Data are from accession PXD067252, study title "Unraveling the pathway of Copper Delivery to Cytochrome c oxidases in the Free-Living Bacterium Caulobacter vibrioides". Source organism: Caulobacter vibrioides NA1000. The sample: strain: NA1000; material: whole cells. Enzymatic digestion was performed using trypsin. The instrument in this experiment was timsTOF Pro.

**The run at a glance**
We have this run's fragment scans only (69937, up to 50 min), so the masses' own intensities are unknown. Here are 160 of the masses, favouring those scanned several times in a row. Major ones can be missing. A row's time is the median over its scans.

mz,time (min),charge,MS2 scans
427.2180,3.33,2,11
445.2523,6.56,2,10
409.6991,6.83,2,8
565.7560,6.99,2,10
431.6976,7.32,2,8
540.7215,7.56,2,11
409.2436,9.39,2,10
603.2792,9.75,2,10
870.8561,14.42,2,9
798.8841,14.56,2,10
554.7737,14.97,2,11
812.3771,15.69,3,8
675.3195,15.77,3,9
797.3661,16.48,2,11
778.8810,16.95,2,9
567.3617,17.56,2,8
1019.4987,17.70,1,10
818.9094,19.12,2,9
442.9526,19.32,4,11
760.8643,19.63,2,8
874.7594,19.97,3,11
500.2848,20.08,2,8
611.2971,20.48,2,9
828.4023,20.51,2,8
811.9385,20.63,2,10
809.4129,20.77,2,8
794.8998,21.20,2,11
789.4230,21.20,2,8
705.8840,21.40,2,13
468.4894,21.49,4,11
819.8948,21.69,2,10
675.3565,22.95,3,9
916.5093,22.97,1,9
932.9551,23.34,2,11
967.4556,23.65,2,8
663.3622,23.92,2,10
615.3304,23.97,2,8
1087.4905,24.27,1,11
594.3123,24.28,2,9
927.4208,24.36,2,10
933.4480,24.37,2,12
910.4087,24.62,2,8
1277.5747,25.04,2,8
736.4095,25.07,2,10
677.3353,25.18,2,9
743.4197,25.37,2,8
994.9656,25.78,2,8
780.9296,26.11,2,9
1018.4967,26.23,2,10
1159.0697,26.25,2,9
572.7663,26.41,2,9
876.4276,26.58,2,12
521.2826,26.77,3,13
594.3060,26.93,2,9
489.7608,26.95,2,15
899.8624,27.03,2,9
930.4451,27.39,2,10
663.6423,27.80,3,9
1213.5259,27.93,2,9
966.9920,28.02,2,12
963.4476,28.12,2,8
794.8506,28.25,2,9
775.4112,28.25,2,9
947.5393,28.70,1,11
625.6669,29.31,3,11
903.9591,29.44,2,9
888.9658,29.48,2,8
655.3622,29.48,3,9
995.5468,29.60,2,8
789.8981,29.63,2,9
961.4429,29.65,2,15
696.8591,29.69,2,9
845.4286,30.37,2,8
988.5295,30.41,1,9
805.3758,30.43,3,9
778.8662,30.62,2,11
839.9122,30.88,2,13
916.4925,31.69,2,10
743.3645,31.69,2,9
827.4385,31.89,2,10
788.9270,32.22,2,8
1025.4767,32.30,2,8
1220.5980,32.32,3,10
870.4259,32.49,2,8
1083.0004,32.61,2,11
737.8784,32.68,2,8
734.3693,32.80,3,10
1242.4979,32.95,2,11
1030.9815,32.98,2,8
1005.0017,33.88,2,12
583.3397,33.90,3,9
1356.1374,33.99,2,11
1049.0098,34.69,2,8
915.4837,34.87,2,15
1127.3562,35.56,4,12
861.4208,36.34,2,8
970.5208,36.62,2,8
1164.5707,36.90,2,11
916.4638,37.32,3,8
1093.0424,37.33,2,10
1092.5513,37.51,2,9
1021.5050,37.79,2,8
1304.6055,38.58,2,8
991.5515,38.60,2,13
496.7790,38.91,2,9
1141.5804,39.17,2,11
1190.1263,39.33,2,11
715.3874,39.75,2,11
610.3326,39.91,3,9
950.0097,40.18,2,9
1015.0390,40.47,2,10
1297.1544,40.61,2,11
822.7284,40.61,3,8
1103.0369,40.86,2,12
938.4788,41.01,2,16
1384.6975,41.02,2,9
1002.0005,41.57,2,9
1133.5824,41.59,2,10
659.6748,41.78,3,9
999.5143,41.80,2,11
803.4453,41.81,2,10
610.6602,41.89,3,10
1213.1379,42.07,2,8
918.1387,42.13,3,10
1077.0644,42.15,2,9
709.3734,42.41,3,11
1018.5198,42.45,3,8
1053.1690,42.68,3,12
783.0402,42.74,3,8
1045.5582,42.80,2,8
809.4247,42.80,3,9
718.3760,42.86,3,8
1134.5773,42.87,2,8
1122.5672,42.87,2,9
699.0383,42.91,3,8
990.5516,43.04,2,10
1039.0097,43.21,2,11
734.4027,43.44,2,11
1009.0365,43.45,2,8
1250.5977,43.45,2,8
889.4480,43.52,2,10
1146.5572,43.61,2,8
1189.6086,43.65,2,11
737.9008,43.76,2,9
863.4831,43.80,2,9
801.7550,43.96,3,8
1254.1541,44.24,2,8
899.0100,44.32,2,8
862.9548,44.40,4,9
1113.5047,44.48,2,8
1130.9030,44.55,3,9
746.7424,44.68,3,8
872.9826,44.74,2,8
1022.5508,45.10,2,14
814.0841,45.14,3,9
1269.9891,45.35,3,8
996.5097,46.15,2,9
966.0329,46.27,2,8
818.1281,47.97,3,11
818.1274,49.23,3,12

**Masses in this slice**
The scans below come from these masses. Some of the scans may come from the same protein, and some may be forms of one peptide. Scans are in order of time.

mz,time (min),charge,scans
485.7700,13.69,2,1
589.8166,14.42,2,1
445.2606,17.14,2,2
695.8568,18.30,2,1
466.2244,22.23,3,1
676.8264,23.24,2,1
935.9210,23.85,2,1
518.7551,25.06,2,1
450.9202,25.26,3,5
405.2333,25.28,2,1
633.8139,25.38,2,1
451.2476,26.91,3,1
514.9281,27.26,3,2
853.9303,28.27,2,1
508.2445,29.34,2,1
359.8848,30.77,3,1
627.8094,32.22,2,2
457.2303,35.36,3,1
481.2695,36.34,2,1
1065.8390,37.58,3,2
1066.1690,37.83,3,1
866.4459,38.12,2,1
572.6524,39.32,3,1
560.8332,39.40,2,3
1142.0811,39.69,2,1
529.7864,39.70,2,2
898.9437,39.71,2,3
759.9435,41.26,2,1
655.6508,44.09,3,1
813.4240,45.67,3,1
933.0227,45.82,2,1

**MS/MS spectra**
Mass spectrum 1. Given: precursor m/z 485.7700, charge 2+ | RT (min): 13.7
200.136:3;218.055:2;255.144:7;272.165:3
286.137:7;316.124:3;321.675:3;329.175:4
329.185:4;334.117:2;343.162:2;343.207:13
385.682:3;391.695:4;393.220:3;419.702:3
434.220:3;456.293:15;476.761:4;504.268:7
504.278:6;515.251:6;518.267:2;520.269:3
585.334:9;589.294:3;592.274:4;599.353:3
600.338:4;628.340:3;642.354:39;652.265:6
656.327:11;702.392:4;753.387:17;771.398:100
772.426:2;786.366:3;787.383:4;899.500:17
Fragment annotation: 343.207 = y3 +APR; 456.293 = y4 +L; 585.334 = y5 +E; 642.354 = y6 +G; 771.398 = y7 +E; 899.500 = y8 +K; 200.136 = b2 +AK; 329.185 = b3 +E; 515.251 = b5 +GE; 628.340 = b6 +L; 255.144 = y2-NH3; 753.387 = y7-H2O; 600.338 = a6; 476.761 = parent-H2O++
Likeliest peptide: AKEGELAPR
ID confidence: 99%
Source protein: Ribonuclease 3 (rnc, B8H627)

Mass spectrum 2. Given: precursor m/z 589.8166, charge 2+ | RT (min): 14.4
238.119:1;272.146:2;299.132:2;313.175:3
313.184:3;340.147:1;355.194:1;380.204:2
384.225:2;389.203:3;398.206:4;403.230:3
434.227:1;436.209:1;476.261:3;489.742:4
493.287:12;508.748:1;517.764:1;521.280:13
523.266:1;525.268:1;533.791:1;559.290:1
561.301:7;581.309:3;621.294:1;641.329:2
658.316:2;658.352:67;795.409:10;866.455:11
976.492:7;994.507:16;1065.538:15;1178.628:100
Fragment annotation: 403.230 = y3 +VER; 561.301 = y5 +GT; 658.352 = y6 +P; 795.409 = y7 +H; 398.206 = y7++; 866.455 = y8 +A; 994.507 = y9 +Q; 1065.538 = y10 +A; 313.184 = b3 +LAQ; 384.225 = b4 +A; 521.280 = b5 +H; 272.146 = y5-H2O++; 641.329 = y6-NH3; 389.203 = y7-H2O++; 976.492 = y9-H2O; 493.287 = a5; 581.309 = parent-NH3++; 1178.628 = parent
Likeliest peptide: LAQAHPGTVER
ID confidence: 99%
Source protein: MmcQ/YjbR family DNA-binding protein (CCNA_03539, A0A0H3CBU8)

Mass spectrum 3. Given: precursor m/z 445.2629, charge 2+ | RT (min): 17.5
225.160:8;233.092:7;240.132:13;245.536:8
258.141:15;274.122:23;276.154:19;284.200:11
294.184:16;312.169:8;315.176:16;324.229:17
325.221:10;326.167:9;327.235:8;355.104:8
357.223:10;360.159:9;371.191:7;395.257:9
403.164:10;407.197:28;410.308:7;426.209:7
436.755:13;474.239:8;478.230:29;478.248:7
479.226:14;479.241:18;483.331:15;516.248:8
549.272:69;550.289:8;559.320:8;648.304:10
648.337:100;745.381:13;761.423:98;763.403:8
Fragment annotation: 276.154 = y2 +EK; 407.197 = y3 +M; 478.230 = y4 +A; 549.272 = y5 +A; 648.337 = y6 +V; 761.423 = y7 +L; 483.331 = b5; 258.141 = y2-H2O; 225.160 = b2-NH3; 324.229 = b3-NH3; 436.755 = parent-NH3++; 274.122 = int(AAM); 403.164 = int(AAME)
Likeliest peptide: KLVAAMEK
ID confidence: 99%
Source protein: 5-aminolevulinate synthase (CCNA_01417, A0A0H3C6H4)

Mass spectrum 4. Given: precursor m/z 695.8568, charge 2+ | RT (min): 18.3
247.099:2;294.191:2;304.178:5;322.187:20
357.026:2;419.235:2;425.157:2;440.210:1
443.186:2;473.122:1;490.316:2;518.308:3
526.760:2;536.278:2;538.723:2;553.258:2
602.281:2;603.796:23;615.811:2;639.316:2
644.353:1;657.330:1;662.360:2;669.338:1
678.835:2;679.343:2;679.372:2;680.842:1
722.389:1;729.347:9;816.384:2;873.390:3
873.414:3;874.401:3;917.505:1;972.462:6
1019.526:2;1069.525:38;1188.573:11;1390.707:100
Fragment annotation: 729.347 = y7; 816.384 = y8 +S; 1069.525 = y11 +PVG; 603.796 = y12++ +H; 639.316 = y13++ +A; 322.187 = b3 +LAH; 419.235 = b4 +P; 518.308 = b5 +V; 662.360 = b7 +GS; 1188.573 = y12-H2O; 304.178 = b3-H2O; 644.353 = b7-H2O; 294.191 = a3; 490.316 = a5; 1390.707 = parent; 440.210 = int(PEAAA)
Likeliest peptide: LAHPVGSPEAAADR
ID confidence: 99%
Source protein: M28-family zinc peptidase (CCNA_02662, A0A0H3CB63)

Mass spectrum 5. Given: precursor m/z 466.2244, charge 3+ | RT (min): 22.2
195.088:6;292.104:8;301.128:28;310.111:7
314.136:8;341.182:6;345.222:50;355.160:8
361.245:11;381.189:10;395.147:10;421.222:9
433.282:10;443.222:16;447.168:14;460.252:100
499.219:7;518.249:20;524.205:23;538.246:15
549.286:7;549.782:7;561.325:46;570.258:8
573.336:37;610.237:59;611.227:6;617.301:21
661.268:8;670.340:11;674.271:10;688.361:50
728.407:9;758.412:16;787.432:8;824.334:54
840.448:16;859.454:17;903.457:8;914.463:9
Fragment annotation: no ion series assigned
Likeliest peptide: unknown

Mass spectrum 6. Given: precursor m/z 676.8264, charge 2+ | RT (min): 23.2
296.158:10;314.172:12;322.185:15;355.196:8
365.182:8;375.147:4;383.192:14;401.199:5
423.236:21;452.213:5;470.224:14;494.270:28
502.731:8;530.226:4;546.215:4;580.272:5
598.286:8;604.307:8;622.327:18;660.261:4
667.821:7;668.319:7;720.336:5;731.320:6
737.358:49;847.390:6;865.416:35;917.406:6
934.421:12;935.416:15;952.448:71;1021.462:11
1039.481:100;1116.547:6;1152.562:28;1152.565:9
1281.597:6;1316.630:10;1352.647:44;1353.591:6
Fragment annotation: 322.185 = y2 +FR; 423.236 = y3 +T; 494.270 = y4 +A; 622.327 = y5 +Q; 737.358 = y6 +D; 865.416 = y7 +Q; 952.448 = y8 +S; 1039.481 = y9 +S; 1152.565 = y10 +L; 314.172 = b3 +EAL; 401.199 = b4 +S; 731.320 = b7 +SQD; 720.336 = y6-NH3; 935.416 = y8-NH3; 1021.462 = y9-H2O; 296.158 = b3-H2O; 383.192 = b4-H2O; 470.224 = b5-H2O; 598.286 = b6-H2O; 667.821 = parent-H2O++; 668.319 = parent-NH3++; 1352.647 = parent
Likeliest peptide: EALSSQDQATFR
ID confidence: 99%
Source protein: Chaperone protein dnaK (CCNA_01543, A0A0H3C6X4)

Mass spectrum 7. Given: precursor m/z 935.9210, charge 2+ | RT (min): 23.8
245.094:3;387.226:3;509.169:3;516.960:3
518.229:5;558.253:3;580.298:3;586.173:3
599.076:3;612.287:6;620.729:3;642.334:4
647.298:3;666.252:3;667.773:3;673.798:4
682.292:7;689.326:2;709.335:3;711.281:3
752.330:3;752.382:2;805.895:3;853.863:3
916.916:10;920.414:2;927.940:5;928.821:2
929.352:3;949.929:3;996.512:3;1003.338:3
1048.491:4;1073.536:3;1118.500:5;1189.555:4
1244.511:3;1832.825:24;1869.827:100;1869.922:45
Fragment annotation: no ion series assigned
Likeliest peptide: unassigned

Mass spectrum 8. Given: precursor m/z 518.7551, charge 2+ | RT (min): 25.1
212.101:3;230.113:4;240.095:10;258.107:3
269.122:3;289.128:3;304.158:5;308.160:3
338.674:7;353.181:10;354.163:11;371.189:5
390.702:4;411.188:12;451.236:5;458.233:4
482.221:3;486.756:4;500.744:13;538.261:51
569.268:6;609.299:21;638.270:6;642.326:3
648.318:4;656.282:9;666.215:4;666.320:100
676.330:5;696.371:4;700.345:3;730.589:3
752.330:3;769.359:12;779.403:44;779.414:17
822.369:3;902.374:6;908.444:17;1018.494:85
Fragment annotation: 304.158 = y2 +ER; 538.261 = y4 +SF; 609.299 = y5 +A; 666.320 = y6 +G; 779.403 = y7 +L; 908.444 = y8 +E; 258.107 = b2 +QE; 371.189 = b3 +L; 240.095 = b2-H2O; 353.181 = b3-H2O; 354.163 = b3-NH3; 411.188 = b4-NH3; 482.221 = b5-NH3; 230.113 = a2
Likeliest peptide: QELGASFER
ID confidence: 99%
Source protein: 2-oxoglutarate-dependent ethylene/succinate-forming enzyme (CCNA_00200, A0A0H3C4P2)

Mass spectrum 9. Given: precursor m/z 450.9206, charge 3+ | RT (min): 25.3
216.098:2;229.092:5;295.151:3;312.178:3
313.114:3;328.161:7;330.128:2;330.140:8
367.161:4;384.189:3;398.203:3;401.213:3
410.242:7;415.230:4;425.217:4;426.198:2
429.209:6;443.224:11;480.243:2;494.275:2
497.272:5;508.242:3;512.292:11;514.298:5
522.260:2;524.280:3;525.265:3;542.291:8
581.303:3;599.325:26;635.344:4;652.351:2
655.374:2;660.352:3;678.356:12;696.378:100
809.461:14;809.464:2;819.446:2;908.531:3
Fragment annotation: 312.178 = y2 +HR; 512.292 = y4 +TV; 599.325 = y5 +S; 696.378 = y6 +P; 809.464 = y7 +L; 908.531 = y8 +V; 443.224 = b4; 542.291 = b5 +V; 655.374 = b6 +L; 295.151 = y2-NH3; 425.217 = b4-H2O; 426.198 = b4-NH3; 524.280 = b5-H2O; 525.265 = b5-NH3; 415.230 = a4; 514.298 = a5; 216.098 = int(TN); 229.092 = int(NN); 328.161 = int(NNV); 330.140 = int(TNN); 429.209 = int(TNNV)
Likeliest peptide: LTNNVLPSTVHR
ID confidence: 99%
Source protein: 2-oxoglutarate-dependent ethylene/succinate-forming enzyme (CCNA_00200, A0A0H3C4P2)

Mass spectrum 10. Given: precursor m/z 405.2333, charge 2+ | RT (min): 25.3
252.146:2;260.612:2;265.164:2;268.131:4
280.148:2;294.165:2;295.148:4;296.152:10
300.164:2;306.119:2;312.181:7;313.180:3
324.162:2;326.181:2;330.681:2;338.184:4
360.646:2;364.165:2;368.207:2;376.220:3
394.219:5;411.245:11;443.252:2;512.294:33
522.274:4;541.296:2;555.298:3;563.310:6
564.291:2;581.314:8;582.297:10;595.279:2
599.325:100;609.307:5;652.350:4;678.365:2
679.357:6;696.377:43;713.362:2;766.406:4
Compared with scan 9, this peptide measures about 541.29 Da lighter. Shared peaks include scan 9's y2, y4, y5 and y6.
Fragment annotation: 312.181 = y2 +HR; 411.245 = y3 +V; 512.294 = y4 +T; 599.325 = y5 +S; 300.164 = y5++; 696.377 = y6 +P; 294.165 = y2-H2O; 295.148 = y2-NH3; 394.219 = y3-NH3; 581.314 = y5-H2O; 582.297 = y5-NH3; 678.365 = y6-H2O; 679.357 = y6-NH3; 338.184 = int(TVH)
Likeliest peptide: LPSTVHR
ID confidence: 99%
Source protein: 2-oxoglutarate-dependent ethylene/succinate-forming enzyme (CCNA_00200, A0A0H3C4P2)

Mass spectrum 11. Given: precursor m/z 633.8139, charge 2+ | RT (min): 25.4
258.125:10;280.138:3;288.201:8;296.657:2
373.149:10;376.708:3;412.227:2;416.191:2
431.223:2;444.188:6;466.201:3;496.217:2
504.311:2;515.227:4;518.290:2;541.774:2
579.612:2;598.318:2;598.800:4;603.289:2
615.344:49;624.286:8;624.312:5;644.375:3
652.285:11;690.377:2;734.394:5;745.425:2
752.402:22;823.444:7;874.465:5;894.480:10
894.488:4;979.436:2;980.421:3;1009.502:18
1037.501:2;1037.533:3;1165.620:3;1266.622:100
Fragment annotation: 288.201 = y2 +IR; 518.290 = y4 +TE; 615.344 = y5 +P; 752.402 = y6 +H; 376.708 = y6++; 823.444 = y7 +A; 412.227 = y7++; 894.480 = y8 +A; 1009.502 = y9 +D; 258.125 = b2 +AW; 373.149 = b3 +D; 444.188 = b4 +A; 515.227 = b5 +A; 652.285 = b6 +H; 979.436 = b9 +PTE; 598.318 = y5-NH3; 734.394 = y6-H2O; 416.191 = a4; 624.286 = a6; 1266.622 = parent
Likeliest peptide: AWDAAHPTEIR
ID confidence: 99%
Source protein: MmcQ/YjbR family DNA-binding protein (CCNA_03539, A0A0H3CBU8)

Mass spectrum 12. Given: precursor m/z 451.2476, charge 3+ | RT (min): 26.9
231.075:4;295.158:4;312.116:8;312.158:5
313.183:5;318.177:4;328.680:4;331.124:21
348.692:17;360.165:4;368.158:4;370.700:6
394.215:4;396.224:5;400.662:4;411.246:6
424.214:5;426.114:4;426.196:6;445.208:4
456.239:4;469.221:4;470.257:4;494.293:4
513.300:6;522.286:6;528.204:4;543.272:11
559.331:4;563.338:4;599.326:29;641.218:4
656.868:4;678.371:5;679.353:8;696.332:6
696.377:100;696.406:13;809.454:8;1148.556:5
Relative to scan 9, the neutral mass is about 0.98 Da heavier. The peaks in common include that scan's y5, y6 and y7. Shifted by that mass: scan 9's b5 to 543.272.
Fragment annotation: 411.246 = y3 +VHR; 599.326 = y5 +ST; 696.377 = y6 +P; 348.692 = y6++; 809.454 = y7 +L; 543.272 = b5; 394.215 = y3-NH3; 678.371 = y6-H2O; 679.353 = y6-NH3; 312.158 = b3-H2O; 426.196 = b4-H2O; 331.124 = int(TN(deam)N)
Likeliest peptide: LTN(deam)NVLPSTVHR
ID confidence: 55%
Other contenders: LTNN(deam)VLPSTVHR, 25%
The site of the modification is ambiguous.
Source protein: 2-oxoglutarate-dependent ethylene/succinate-forming enzyme (CCNA_00200, A0A0H3C4P2), if the peptide is right

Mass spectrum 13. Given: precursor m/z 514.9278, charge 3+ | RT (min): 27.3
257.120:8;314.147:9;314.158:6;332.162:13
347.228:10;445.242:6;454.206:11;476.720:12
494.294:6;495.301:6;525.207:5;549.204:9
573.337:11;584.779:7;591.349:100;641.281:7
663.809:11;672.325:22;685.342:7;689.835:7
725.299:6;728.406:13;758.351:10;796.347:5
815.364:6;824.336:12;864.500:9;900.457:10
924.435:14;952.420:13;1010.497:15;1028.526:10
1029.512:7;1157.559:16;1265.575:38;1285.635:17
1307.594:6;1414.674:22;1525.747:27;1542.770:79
Fragment annotation: 347.228 = y3 +SIK; 494.294 = y4 +F; 591.349 = y5 +P; 728.406 = y6 +H; 900.457 = y8 +DG; 1028.526 = y9 +Q; 1157.559 = y10 +E; 672.325 = y11++ +W; 1414.674 = y12 +A; 758.351 = b6; 815.364 = b7 +G; 952.420 = b8 +H; 476.720 = b8++; 573.337 = y5-H2O; 1010.497 = y9-H2O; 663.809 = y11-NH3++; 1265.575 = b11-H2O; 689.835 = b12-H2O++; 924.435 = a8; 1542.770 = parent; 314.147 = int(PFS-H2O); 332.162 = int(PFS); 445.242 = int(PFSI)
Likeliest peptide: KAWEQDGHPFSIK
ID confidence: 99%
Source protein: STAS domain protein (CCNA_00440, A0A0H3C3R0)

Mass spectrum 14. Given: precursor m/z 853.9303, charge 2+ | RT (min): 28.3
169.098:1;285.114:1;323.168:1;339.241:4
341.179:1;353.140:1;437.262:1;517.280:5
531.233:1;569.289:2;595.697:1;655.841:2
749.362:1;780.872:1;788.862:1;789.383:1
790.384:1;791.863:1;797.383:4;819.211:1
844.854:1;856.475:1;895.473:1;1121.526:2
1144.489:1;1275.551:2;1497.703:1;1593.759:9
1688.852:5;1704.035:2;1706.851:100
Fragment annotation: 517.280 = y4; 1593.759 = y15; 797.383 = y15++; 569.289 = b6; 780.872 = b15++; 1121.526 = y10-NH3; 788.862 = y15-NH3++; 1706.851 = parent
Likeliest peptide: LPGVSDGTSYGRPC(cam)LK
ID confidence: 90%
Source protein: MmcQ/YjbR family DNA-binding protein (CCNA_03539, A0A0H3CBU8)

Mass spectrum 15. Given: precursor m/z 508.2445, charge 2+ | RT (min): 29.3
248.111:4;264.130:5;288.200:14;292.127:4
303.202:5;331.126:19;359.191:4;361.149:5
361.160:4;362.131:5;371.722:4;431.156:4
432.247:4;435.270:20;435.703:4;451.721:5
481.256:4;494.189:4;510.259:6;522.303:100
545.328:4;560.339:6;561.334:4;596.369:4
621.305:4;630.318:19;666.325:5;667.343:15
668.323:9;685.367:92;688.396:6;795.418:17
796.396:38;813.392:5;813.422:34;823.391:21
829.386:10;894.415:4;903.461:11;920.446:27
Fragment annotation: 288.200 = y2 +IR; 435.270 = y3 +F; 522.303 = y4 +S; 685.367 = y5 +Y; 813.422 = y6 +Q; 331.126 = b3 +SDQ; 494.189 = b4 +Y; 795.418 = y6-H2O; 796.396 = y6-NH3; 292.127 = int(QY)
Likeliest peptide: SDQYSFIR
ID confidence: 99%
Source protein: M28-family zinc peptidase (CCNA_02662, A0A0H3CB63)

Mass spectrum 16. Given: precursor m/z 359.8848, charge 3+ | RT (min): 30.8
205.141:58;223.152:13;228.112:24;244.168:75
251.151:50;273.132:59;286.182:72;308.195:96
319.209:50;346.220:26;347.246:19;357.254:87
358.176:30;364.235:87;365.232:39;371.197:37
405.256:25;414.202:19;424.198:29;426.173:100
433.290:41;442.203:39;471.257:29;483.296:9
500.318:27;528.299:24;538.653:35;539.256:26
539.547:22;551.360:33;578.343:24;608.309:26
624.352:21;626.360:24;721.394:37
Fragment annotation: 244.168 = y2 +PK; 357.254 = y3 +I; 551.360 = y5 +PP; 364.235 = b3 +LLH; 624.352 = b5 +YP; 721.394 = b6 +P; 346.220 = b3-H2O; 358.176 = int(YPP)
Likeliest peptide: LLHYPPIPK
ID confidence: 98%
Source protein: 2-oxoglutarate-dependent ethylene/succinate-forming enzyme (CCNA_00200, A0A0H3C4P2)

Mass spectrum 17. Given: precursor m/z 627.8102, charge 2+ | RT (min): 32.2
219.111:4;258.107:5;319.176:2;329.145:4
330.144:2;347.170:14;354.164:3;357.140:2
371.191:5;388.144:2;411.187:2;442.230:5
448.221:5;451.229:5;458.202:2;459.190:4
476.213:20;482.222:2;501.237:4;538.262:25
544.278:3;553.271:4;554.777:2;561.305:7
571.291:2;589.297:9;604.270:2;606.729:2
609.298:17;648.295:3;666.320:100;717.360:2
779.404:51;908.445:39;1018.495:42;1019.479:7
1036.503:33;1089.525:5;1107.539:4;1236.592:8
Against scan 8, the neutral mass is about 218.11 Da heavier. Recurring here: that scan's y4, y5, y6, y7 and y8. Shifted by that mass: that scan's b2 to 476.213 (b4 here), b3 to 589.297 (b5 here).
Fragment annotation: 451.229 = y3 +FER; 538.262 = y4 +S; 609.298 = y5 +A; 666.320 = y6 +G; 779.404 = y7 +L; 908.445 = y8 +E; 1036.503 = y9 +Q; 1107.539 = y10 +A; 219.111 = b2 +FA; 347.170 = b3 +Q; 476.213 = b4 +E; 589.297 = b5 +L; 717.360 = b7 +GA; 1018.495 = y9-H2O; 1019.479 = y9-NH3; 1089.525 = y10-H2O; 330.144 = b3-NH3; 458.202 = b4-H2O; 459.190 = b4-NH3; 571.291 = b5-H2O; 319.176 = a3; 448.221 = a4; 561.305 = a5; 258.107 = int(QE); 329.145 = int(AQE); 371.191 = int(QEL); 442.230 = int(AQEL)
Likeliest peptide: FAQELGASFER
ID confidence: 99%
Source protein: 2-oxoglutarate-dependent ethylene/succinate-forming enzyme (CCNA_00200, A0A0H3C4P2)

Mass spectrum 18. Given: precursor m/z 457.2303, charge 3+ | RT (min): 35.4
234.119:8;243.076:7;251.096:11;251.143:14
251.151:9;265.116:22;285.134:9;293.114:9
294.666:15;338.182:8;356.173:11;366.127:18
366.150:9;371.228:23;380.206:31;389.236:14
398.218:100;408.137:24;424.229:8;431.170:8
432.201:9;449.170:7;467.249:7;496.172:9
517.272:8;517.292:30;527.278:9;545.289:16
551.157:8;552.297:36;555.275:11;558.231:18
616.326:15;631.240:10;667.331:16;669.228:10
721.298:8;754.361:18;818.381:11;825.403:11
Fragment annotation: 389.236 = y3 +EIK; 552.297 = y4 +Y; 667.331 = y5 +D; 754.361 = y6 +S; 825.403 = y7 +A; 555.275 = y9++ +HF; 398.218 = b3 +FLH; 545.289 = b4 +F; 616.326 = b5 +A; 818.381 = b7 +SD; 371.228 = y3-H2O; 380.206 = b3-H2O; 527.278 = b4-H2O; 517.292 = a4; 251.151 = int(LH); 265.116 = int(YE-CO); 285.134 = int(HF); 293.114 = int(YE); 356.173 = int(HFA); 366.127 = int(SDY)
Likeliest peptide: FLHFASDYEIK
ID confidence: 99%
Source protein: 2-oxoglutarate-dependent ethylene/succinate-forming enzyme (CCNA_00200, A0A0H3C4P2)

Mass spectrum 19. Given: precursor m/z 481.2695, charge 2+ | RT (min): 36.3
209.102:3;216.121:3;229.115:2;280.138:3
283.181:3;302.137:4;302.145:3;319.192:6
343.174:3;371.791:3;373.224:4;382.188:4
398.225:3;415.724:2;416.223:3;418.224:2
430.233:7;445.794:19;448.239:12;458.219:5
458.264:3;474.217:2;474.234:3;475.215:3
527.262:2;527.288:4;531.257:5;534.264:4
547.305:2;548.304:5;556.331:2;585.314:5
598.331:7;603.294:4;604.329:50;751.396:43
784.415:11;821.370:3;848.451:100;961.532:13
Fragment annotation: 319.192 = y3 +TAK; 448.239 = y4 +E; 547.305 = y5 +V; 604.329 = y6 +G; 751.396 = y7 +F; 848.451 = y8 +P; 430.233 = y4-H2O; 415.724 = y8-H2O++; 961.532 = parent
Likeliest peptide: IPFGVETAK
ID confidence: 99%
Source protein: 2-oxoglutarate-dependent ethylene/succinate-forming enzyme (CCNA_00200, A0A0H3C4P2)

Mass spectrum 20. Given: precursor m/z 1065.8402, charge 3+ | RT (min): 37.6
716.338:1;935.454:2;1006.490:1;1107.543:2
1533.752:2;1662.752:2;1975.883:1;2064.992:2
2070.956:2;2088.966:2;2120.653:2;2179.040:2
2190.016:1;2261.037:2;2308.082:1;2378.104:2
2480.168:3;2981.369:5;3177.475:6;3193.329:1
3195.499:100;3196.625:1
Fragment annotation: 935.454 = y7; 1006.490 = y8 +A; 1107.543 = y9 +T; 1533.752 = y13; 2064.992 = y17; 2179.040 = y18 +N; 2308.082 = y19 +E; 2480.168 = y21 +TA; 2981.369 = y25; 716.338 = b6; 1662.752 = b14; 1975.883 = b17 +PES; 2088.966 = b18 +I; 2190.016 = b19 +T; 2261.037 = b20 +A; 2070.956 = b18-H2O; 3195.499 = parent
Likeliest peptide: TLQNC(cam)VTAENPDRYPESITADEFLQQR
ID confidence: 90%
Source protein: 2-oxoglutarate-dependent ethylene/succinate-forming enzyme (CCNA_00200, A0A0H3C4P2)

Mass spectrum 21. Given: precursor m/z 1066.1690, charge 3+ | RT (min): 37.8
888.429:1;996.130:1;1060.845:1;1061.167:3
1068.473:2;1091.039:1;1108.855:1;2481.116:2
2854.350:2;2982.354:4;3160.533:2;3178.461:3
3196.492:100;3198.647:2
Fragment annotation: 2481.116 = y21; 2854.350 = y24 +NC(cam)V; 2982.354 = y25 +Q; 888.429 = b8; 3196.492 = parent
Likeliest peptide: TLQNC(cam)VTAENPDRYPESITADEFLQ(deam)QR
ID confidence: 15%
Other contenders: TLQNC(cam)VTAENPDRYPESITADEFLQQ(deam)R, 15%; TLQNC(cam)VTAEN(deam)PDRYPESITADEFLQQR, 10%; TLQNC(cam)VTAENPDRYPESITADEFLQQR at M+1, 10%
Source protein: 2-oxoglutarate-dependent ethylene/succinate-forming enzyme (CCNA_00200, A0A0H3C4P2), if the peptide is right

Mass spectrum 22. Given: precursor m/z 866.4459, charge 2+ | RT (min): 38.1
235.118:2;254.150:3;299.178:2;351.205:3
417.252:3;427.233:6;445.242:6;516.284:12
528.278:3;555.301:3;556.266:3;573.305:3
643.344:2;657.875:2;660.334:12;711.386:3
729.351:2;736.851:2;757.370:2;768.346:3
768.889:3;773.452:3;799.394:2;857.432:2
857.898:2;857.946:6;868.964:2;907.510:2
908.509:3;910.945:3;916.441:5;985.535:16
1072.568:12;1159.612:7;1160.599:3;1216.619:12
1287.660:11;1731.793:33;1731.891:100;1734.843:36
Fragment annotation: 773.452 = y7; 985.535 = y9 +PD; 1072.568 = y10 +S; 1216.619 = y12 +GS; 1287.660 = y13 +A; 445.242 = b4; 516.284 = b5 +A; 573.305 = b6 +G; 660.334 = b7 +S; 528.278 = y10-NH3++; 427.233 = b4-H2O; 417.252 = a4; 857.946 = parent-NH3++; 1731.891 = parent
Likeliest peptide: PVTFAGSSPDEALALTR
ID confidence: 90%
Source protein: Chaperone protein dnaK (CCNA_01543, A0A0H3C6X4)

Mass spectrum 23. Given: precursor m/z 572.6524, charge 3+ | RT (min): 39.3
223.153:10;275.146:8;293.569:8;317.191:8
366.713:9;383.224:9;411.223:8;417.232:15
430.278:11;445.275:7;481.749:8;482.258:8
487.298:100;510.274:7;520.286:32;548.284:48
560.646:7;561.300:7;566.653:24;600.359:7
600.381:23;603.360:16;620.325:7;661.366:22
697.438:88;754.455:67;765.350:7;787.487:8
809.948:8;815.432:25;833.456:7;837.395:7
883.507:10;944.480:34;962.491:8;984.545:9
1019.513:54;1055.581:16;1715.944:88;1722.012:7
Fragment annotation: 833.456 = y7; 417.232 = y7++; 962.491 = y8 +E; 481.749 = y8++; 754.455 = b7; 883.507 = b8 +E; 984.545 = b9 +T; 815.432 = y7-H2O; 944.480 = y8-H2O; 566.653 = parent-H2O+++; 1715.944 = parent
Likeliest peptide: LNALVSRETC(cam)ARVAR
ID confidence: 60%
Source protein: Ribonuclease 3 (rnc, B8H627), if the peptide is right

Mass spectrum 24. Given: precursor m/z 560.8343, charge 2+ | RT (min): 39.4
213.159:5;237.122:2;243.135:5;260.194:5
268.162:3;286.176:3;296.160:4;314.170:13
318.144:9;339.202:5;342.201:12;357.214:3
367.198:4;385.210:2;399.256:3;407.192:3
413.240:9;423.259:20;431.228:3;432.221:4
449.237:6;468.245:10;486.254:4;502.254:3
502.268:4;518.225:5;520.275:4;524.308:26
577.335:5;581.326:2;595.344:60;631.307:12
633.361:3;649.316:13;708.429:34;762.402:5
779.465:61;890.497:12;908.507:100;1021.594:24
Fragment annotation: 260.194 = y2 +LK; 423.259 = y3 +Y; 524.308 = y4 +T; 595.344 = y5 +A; 708.429 = y6 +I; 779.465 = y7 +A; 908.507 = y8 +E; 1021.594 = y9 +L; 213.159 = b2 +VL; 342.201 = b3 +E; 413.240 = b4 +A; 577.335 = y5-H2O; 890.497 = y8-H2O; 243.135 = int(LE); 286.176 = int(IAT); 296.160 = int(LEA-H2O); 314.170 = int(LEA); 357.214 = int(AIAT); 385.210 = int(EAIA); 449.237 = int(IATY)
Likeliest peptide: VLEAIATYLK
ID confidence: 99%
Source protein: 2-oxoglutarate-dependent ethylene/succinate-forming enzyme (CCNA_00200, A0A0H3C4P2)

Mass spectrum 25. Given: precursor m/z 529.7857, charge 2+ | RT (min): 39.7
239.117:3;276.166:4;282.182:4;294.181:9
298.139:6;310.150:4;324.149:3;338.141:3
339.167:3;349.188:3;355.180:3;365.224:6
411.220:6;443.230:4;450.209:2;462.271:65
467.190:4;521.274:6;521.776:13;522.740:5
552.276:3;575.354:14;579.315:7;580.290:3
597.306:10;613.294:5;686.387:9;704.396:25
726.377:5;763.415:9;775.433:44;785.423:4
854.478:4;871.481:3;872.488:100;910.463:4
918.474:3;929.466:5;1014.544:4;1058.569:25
Fragment annotation: 294.181 = y2 +FK; 365.224 = y3 +A; 462.271 = y4 +P; 575.354 = y5 +I; 704.396 = y6 +E; 775.433 = y7 +A; 872.488 = y8 +P; 355.180 = b3 +WPA; 597.306 = b5 +EI; 686.387 = y6-H2O; 854.478 = y8-H2O; 521.274 = parent-NH3++; 1058.569 = parent; 282.182 = int(IPA); 298.139 = int(PAE); 411.220 = int(PAEI); 579.315 = int(PAEIPA)
Likeliest peptide: WPAEIPAFK
ID confidence: 99%
Source protein: 2-oxoglutarate-dependent ethylene/succinate-forming enzyme (CCNA_00200, A0A0H3C4P2)

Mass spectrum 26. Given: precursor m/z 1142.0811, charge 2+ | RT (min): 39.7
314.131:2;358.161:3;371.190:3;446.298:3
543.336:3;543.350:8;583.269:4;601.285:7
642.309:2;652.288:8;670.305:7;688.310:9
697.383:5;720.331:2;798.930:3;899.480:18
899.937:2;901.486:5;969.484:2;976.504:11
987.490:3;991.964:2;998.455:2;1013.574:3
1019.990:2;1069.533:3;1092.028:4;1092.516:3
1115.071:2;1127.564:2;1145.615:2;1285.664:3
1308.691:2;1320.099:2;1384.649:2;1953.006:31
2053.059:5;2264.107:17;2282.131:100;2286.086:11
Fragment annotation: 446.298 = y4; 543.350 = y5 +P; 899.480 = y9; 1285.664 = y13; 976.504 = y20++; 2053.059 = y21 +T; 601.285 = b6; 688.310 = b7 +S; 1069.533 = b11; 314.131 = b3-H2O; 583.269 = b6-H2O; 670.305 = b7-H2O; 371.190 = int(TTPA)
Likeliest peptide: ETTPATSPNVAAMLPGSDPVLSK
ID confidence: 90%
Source protein: M28-family zinc peptidase (CCNA_02662, A0A0H3CB63)

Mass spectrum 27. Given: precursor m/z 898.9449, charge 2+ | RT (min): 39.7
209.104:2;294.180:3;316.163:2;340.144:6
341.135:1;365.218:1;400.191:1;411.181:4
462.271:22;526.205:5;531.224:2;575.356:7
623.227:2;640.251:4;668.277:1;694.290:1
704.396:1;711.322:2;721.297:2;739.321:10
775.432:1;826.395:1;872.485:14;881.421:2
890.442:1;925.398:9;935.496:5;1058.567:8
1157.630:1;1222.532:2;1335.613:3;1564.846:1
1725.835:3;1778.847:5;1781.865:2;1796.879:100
Compared with scan 25, the neutral mass is about 738.32 Da heavier. Recurring here: that scan's y2, y3, y4, y5, y6, y7 and y8. Shifted by that mass: scan 25's b5 to 1335.613 (b12 here).
Fragment annotation: 294.180 = y2 +FK; 365.218 = y3 +A; 462.271 = y4 +P; 575.356 = y5 +I; 704.396 = y6 +E; 775.432 = y7 +A; 872.485 = y8 +P; 1058.567 = y9 +W; 1157.630 = y10 +V; 1725.835 = y15; 209.104 = b2 +AH; 340.144 = b3 +M; 411.181 = b4 +A; 526.205 = b5 +D; 640.251 = b6 +N; 739.321 = b7 +V; 925.398 = b8 +W; 1222.532 = b11 +PAE; 1335.613 = b12 +I; 623.227 = b6-NH3; 711.322 = a7; 1796.879 = parent; 316.163 = int(PAF)
Likeliest peptide: AHMADNVWPAEIPAFK
ID confidence: 99%
Source protein: 2-oxoglutarate-dependent ethylene/succinate-forming enzyme (CCNA_00200, A0A0H3C4P2)

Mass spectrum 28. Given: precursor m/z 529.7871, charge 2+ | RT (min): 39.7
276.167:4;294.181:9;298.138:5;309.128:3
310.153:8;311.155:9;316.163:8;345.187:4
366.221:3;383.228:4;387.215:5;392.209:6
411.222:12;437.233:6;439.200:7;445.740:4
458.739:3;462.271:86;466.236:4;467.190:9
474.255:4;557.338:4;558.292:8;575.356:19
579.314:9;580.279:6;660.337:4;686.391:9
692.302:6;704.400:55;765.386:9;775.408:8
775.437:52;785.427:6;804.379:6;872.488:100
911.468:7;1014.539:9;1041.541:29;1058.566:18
The same precursor as scan 25 and at about the same time. Recurring here: that scan's y2, y4, y5, y6, y7 and y8.
Fragment annotation: 294.181 = y2 +FK; 462.271 = y4 +PA; 575.356 = y5 +I; 704.400 = y6 +E; 775.437 = y7 +A; 872.488 = y8 +P; 765.386 = b7; 686.391 = y6-H2O; 1058.566 = parent; 298.138 = int(PAE); 316.163 = int(PAF); 411.222 = int(PAEI); 579.314 = int(PAEIPA)
Likeliest peptide: WPAEIPAFK
ID confidence: 99%
Source protein: 2-oxoglutarate-dependent ethylene/succinate-forming enzyme (CCNA_00200, A0A0H3C4P2)

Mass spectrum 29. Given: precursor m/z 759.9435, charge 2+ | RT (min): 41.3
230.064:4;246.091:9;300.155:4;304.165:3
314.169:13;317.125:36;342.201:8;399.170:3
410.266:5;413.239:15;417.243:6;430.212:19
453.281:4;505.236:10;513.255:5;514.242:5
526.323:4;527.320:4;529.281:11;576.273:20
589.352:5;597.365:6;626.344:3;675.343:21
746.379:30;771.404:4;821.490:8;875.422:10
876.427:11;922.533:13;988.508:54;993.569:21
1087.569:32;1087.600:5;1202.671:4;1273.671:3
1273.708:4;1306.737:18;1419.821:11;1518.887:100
Relative to scan 24, the neutral mass is about 398.22 Da heavier. Shared peaks include that scan's b3 and b4. Moved by the same mass: that scan's y3 to 821.490 (y6 here), y4 to 922.533 (y7 here), y5 to 993.569 (y8 here), y8 to 1306.737 (y11 here), y9 to 1419.821 (y12 here).
Fragment annotation: 304.165 = y2 +ER; 417.243 = y3 +L; 821.490 = y6 +YLK; 922.533 = y7 +T; 993.569 = y8 +A; 589.352 = y10++ +AI; 1306.737 = y11 +E; 1419.821 = y12 +L; 342.201 = b3 +VLE; 413.239 = b4 +A; 526.323 = b5 +I; 597.365 = b6 +A; 1518.887 = parent; 314.169 = int(LEA)
Likeliest peptide: VLEAIATYLKLER
ID confidence: 99%
Source protein: 2-oxoglutarate-dependent ethylene/succinate-forming enzyme (CCNA_00200, A0A0H3C4P2)

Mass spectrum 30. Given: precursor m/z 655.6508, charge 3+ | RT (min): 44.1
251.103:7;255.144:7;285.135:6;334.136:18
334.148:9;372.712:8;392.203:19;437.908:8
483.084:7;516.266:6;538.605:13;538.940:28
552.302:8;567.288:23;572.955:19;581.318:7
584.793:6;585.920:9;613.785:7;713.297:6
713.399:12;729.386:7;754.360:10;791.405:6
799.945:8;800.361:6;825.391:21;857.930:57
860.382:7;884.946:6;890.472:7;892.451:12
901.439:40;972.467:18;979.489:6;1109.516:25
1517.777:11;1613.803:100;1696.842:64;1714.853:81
Compared with scan 18, this peptide measures about 595.26 Da heavier. Shared peaks include that scan's y4, y6 and y7.
Fragment annotation: 552.302 = y4; 754.360 = y6 +SD; 825.391 = y7 +A; 972.467 = y8 +F; 1109.516 = y9 +H; 1613.803 = y13; 538.605 = y13+++; 1714.853 = y14 +T; 857.930 = y14++; 901.439 = y15++ +S; 251.103 = b2 +YS; 1696.842 = y14-H2O; 892.451 = y15-H2O++; 334.136 = b3-H2O; 285.135 = int(HF)
Likeliest peptide: YSTPFFLHFASDYEIK
ID confidence: 99%
Source protein: 2-oxoglutarate-dependent ethylene/succinate-forming enzyme (CCNA_00200, A0A0H3C4P2)

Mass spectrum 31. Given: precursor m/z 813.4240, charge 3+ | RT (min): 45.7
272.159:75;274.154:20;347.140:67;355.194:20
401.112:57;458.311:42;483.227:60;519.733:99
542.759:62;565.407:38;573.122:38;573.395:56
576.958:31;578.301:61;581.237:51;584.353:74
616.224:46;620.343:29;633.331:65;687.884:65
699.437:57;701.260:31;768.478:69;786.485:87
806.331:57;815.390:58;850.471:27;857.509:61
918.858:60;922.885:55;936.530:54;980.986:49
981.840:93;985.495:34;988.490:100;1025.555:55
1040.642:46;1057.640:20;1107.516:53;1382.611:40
Fragment annotation: 458.311 = y4; 786.485 = y8; 857.509 = y9 +A; 1057.640 = y11 +SI; 768.478 = y8-H2O
Likeliest peptide: FGADKIETGGEFESIASGLALIGR
ID confidence: 60%
Source protein: Chaperone protein dnaK (CCNA_01543, A0A0H3C6X4), if the peptide is right

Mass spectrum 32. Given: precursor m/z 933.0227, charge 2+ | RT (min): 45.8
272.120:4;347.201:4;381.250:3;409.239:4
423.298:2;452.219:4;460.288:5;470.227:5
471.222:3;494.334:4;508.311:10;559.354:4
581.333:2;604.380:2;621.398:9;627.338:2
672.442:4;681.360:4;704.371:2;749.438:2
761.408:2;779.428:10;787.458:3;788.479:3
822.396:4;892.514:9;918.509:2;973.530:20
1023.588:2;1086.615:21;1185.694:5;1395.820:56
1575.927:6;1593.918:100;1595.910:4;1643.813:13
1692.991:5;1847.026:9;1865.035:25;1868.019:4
Fragment annotation: 347.201 = y3 +TAR; 460.288 = y4 +L; 559.354 = y5 +V; 672.442 = y6 +L; 787.458 = y7 +D; 973.530 = y9 +GE; 1086.615 = y10 +L; 1185.694 = y11 +V; 1395.820 = y13 +PL; 1593.918 = y15 +PT; 1692.991 = y16 +V; 272.120 = b3 +DGV; 470.227 = b5 +PT; 779.428 = b8 +PLV; 892.514 = b9 +L; 1575.927 = y15-H2O; 452.219 = b5-H2O; 1865.035 = parent; 423.298 = int(PLVL); 508.311 = int(PTPLV); 621.398 = int(PTPLVL)
Likeliest peptide: DGVPTPLVLGEDLVLTAR
ID confidence: 99%
Source protein: M28-family zinc peptidase (CCNA_02662, A0A0H3CB63)

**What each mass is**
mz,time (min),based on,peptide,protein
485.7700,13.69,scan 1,AKEGELAPR,rnc
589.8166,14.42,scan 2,LAQAHPGTVER,MmcQ/YjbR family DNA-binding protein (A0A0H3CBU8)
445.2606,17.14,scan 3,KLVAAMEK,5-aminolevulinate synthase (A0A0H3C6H4)
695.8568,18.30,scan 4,LAHPVGSPEAAADR,M28-family zinc peptidase (A0A0H3CB63)
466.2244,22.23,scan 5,not assigned,-
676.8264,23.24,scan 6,EALSSQDQATFR,Chaperone protein dnaK (A0A0H3C6X4)
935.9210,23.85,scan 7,not assigned,-
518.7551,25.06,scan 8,QELGASFER,2-oxoglutarate-dependent ethylene/succinate-forming enzyme (A0A0H3C4P2)
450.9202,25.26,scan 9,LTNNVLPSTVHR,2-oxoglutarate-dependent ethylene/succinate-forming enzyme (A0A0H3C4P2)
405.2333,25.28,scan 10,LPSTVHR,2-oxoglutarate-dependent ethylene/succinate-forming enzyme (A0A0H3C4P2)
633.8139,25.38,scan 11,AWDAAHPTEIR,MmcQ/YjbR family DNA-binding protein (A0A0H3CBU8)
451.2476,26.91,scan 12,LTN(deam)NVLPSTVHR (uncertain),"2-oxoglutarate-dependent ethylene/succinate-forming enzyme (A0A0H3C4P2), if the peptide is right"
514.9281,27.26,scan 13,KAWEQDGHPFSIK,STAS domain protein (A0A0H3C3R0)
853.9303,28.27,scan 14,LPGVSDGTSYGRPC(cam)LK,MmcQ/YjbR family DNA-binding protein (A0A0H3CBU8)
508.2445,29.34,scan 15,SDQYSFIR,M28-family zinc peptidase (A0A0H3CB63)
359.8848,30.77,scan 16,LLHYPPIPK,2-oxoglutarate-dependent ethylene/succinate-forming enzyme (A0A0H3C4P2)
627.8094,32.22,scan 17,FAQELGASFER,2-oxoglutarate-dependent ethylene/succinate-forming enzyme (A0A0H3C4P2)
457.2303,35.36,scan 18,FLHFASDYEIK,2-oxoglutarate-dependent ethylene/succinate-forming enzyme (A0A0H3C4P2)
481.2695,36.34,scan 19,IPFGVETAK,2-oxoglutarate-dependent ethylene/succinate-forming enzyme (A0A0H3C4P2)
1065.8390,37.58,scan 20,TLQNC(cam)VTAENPDRYPESITADEFLQQR,2-oxoglutarate-dependent ethylene/succinate-forming enzyme (A0A0H3C4P2)
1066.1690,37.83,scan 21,TLQNC(cam)VTAENPDRYPESITADEFLQ(deam)QR (only a guess),"2-oxoglutarate-dependent ethylene/succinate-forming enzyme (A0A0H3C4P2), if the peptide is right"
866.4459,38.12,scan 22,PVTFAGSSPDEALALTR,Chaperone protein dnaK (A0A0H3C6X4)
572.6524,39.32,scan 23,LNALVSRETC(cam)ARVAR (uncertain),"rnc, if the peptide is right"
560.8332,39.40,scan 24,VLEAIATYLK,2-oxoglutarate-dependent ethylene/succinate-forming enzyme (A0A0H3C4P2)
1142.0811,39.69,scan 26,ETTPATSPNVAAMLPGSDPVLSK,M28-family zinc peptidase (A0A0H3CB63)
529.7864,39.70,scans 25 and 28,WPAEIPAFK,2-oxoglutarate-dependent ethylene/succinate-forming enzyme (A0A0H3C4P2)
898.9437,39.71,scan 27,AHMADNVWPAEIPAFK,2-oxoglutarate-dependent ethylene/succinate-forming enzyme (A0A0H3C4P2)
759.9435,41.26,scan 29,VLEAIATYLKLER,2-oxoglutarate-dependent ethylene/succinate-forming enzyme (A0A0H3C4P2)
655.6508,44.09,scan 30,YSTPFFLHFASDYEIK,2-oxoglutarate-dependent ethylene/succinate-forming enzyme (A0A0H3C4P2)
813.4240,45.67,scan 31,FGADKIETGGEFESIASGLALIGR (uncertain),"Chaperone protein dnaK (A0A0H3C6X4), if the peptide is right"
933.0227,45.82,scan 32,DGVPTPLVLGEDLVLTAR,M28-family zinc peptidase (A0A0H3CB63)

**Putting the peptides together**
- Scans 2, 11 and 14: 3 peptides of MmcQ/YjbR family DNA-binding protein (CCNA_03539, A0A0H3CBU8). These scans cover residues 15-30, 83-93 and 110-120 of its 120 residues.
- Scans 4, 15, 26 and 32: 4 peptides of M28-family zinc peptidase (CCNA_02662, A0A0H3CB63). These scans cover residues 104-121, 283-305, 445-452 and 462-475 of its 534 residues.
- Scans 6 and 22: 2 peptides of Chaperone protein dnaK (CCNA_01543, A0A0H3C6X4). These scans cover residues 146-162 and 331-342 of its 446 residues. Scan 31 may belong here too.
- Scans 8, 9, 10, 16, 17, 18, 19, 20, 24, 25, 27, 28, 29 and 30: 13 peptides of 2-oxoglutarate-dependent ethylene/succinate-forming enzyme (CCNA_00200, A0A0H3C4P2). These scans cover residues 21-31, 79-87, 112-127, 144-156, 172-180, 237-248 and 262-304 of its 311 residues. Scans 12 and 21 may belong here too.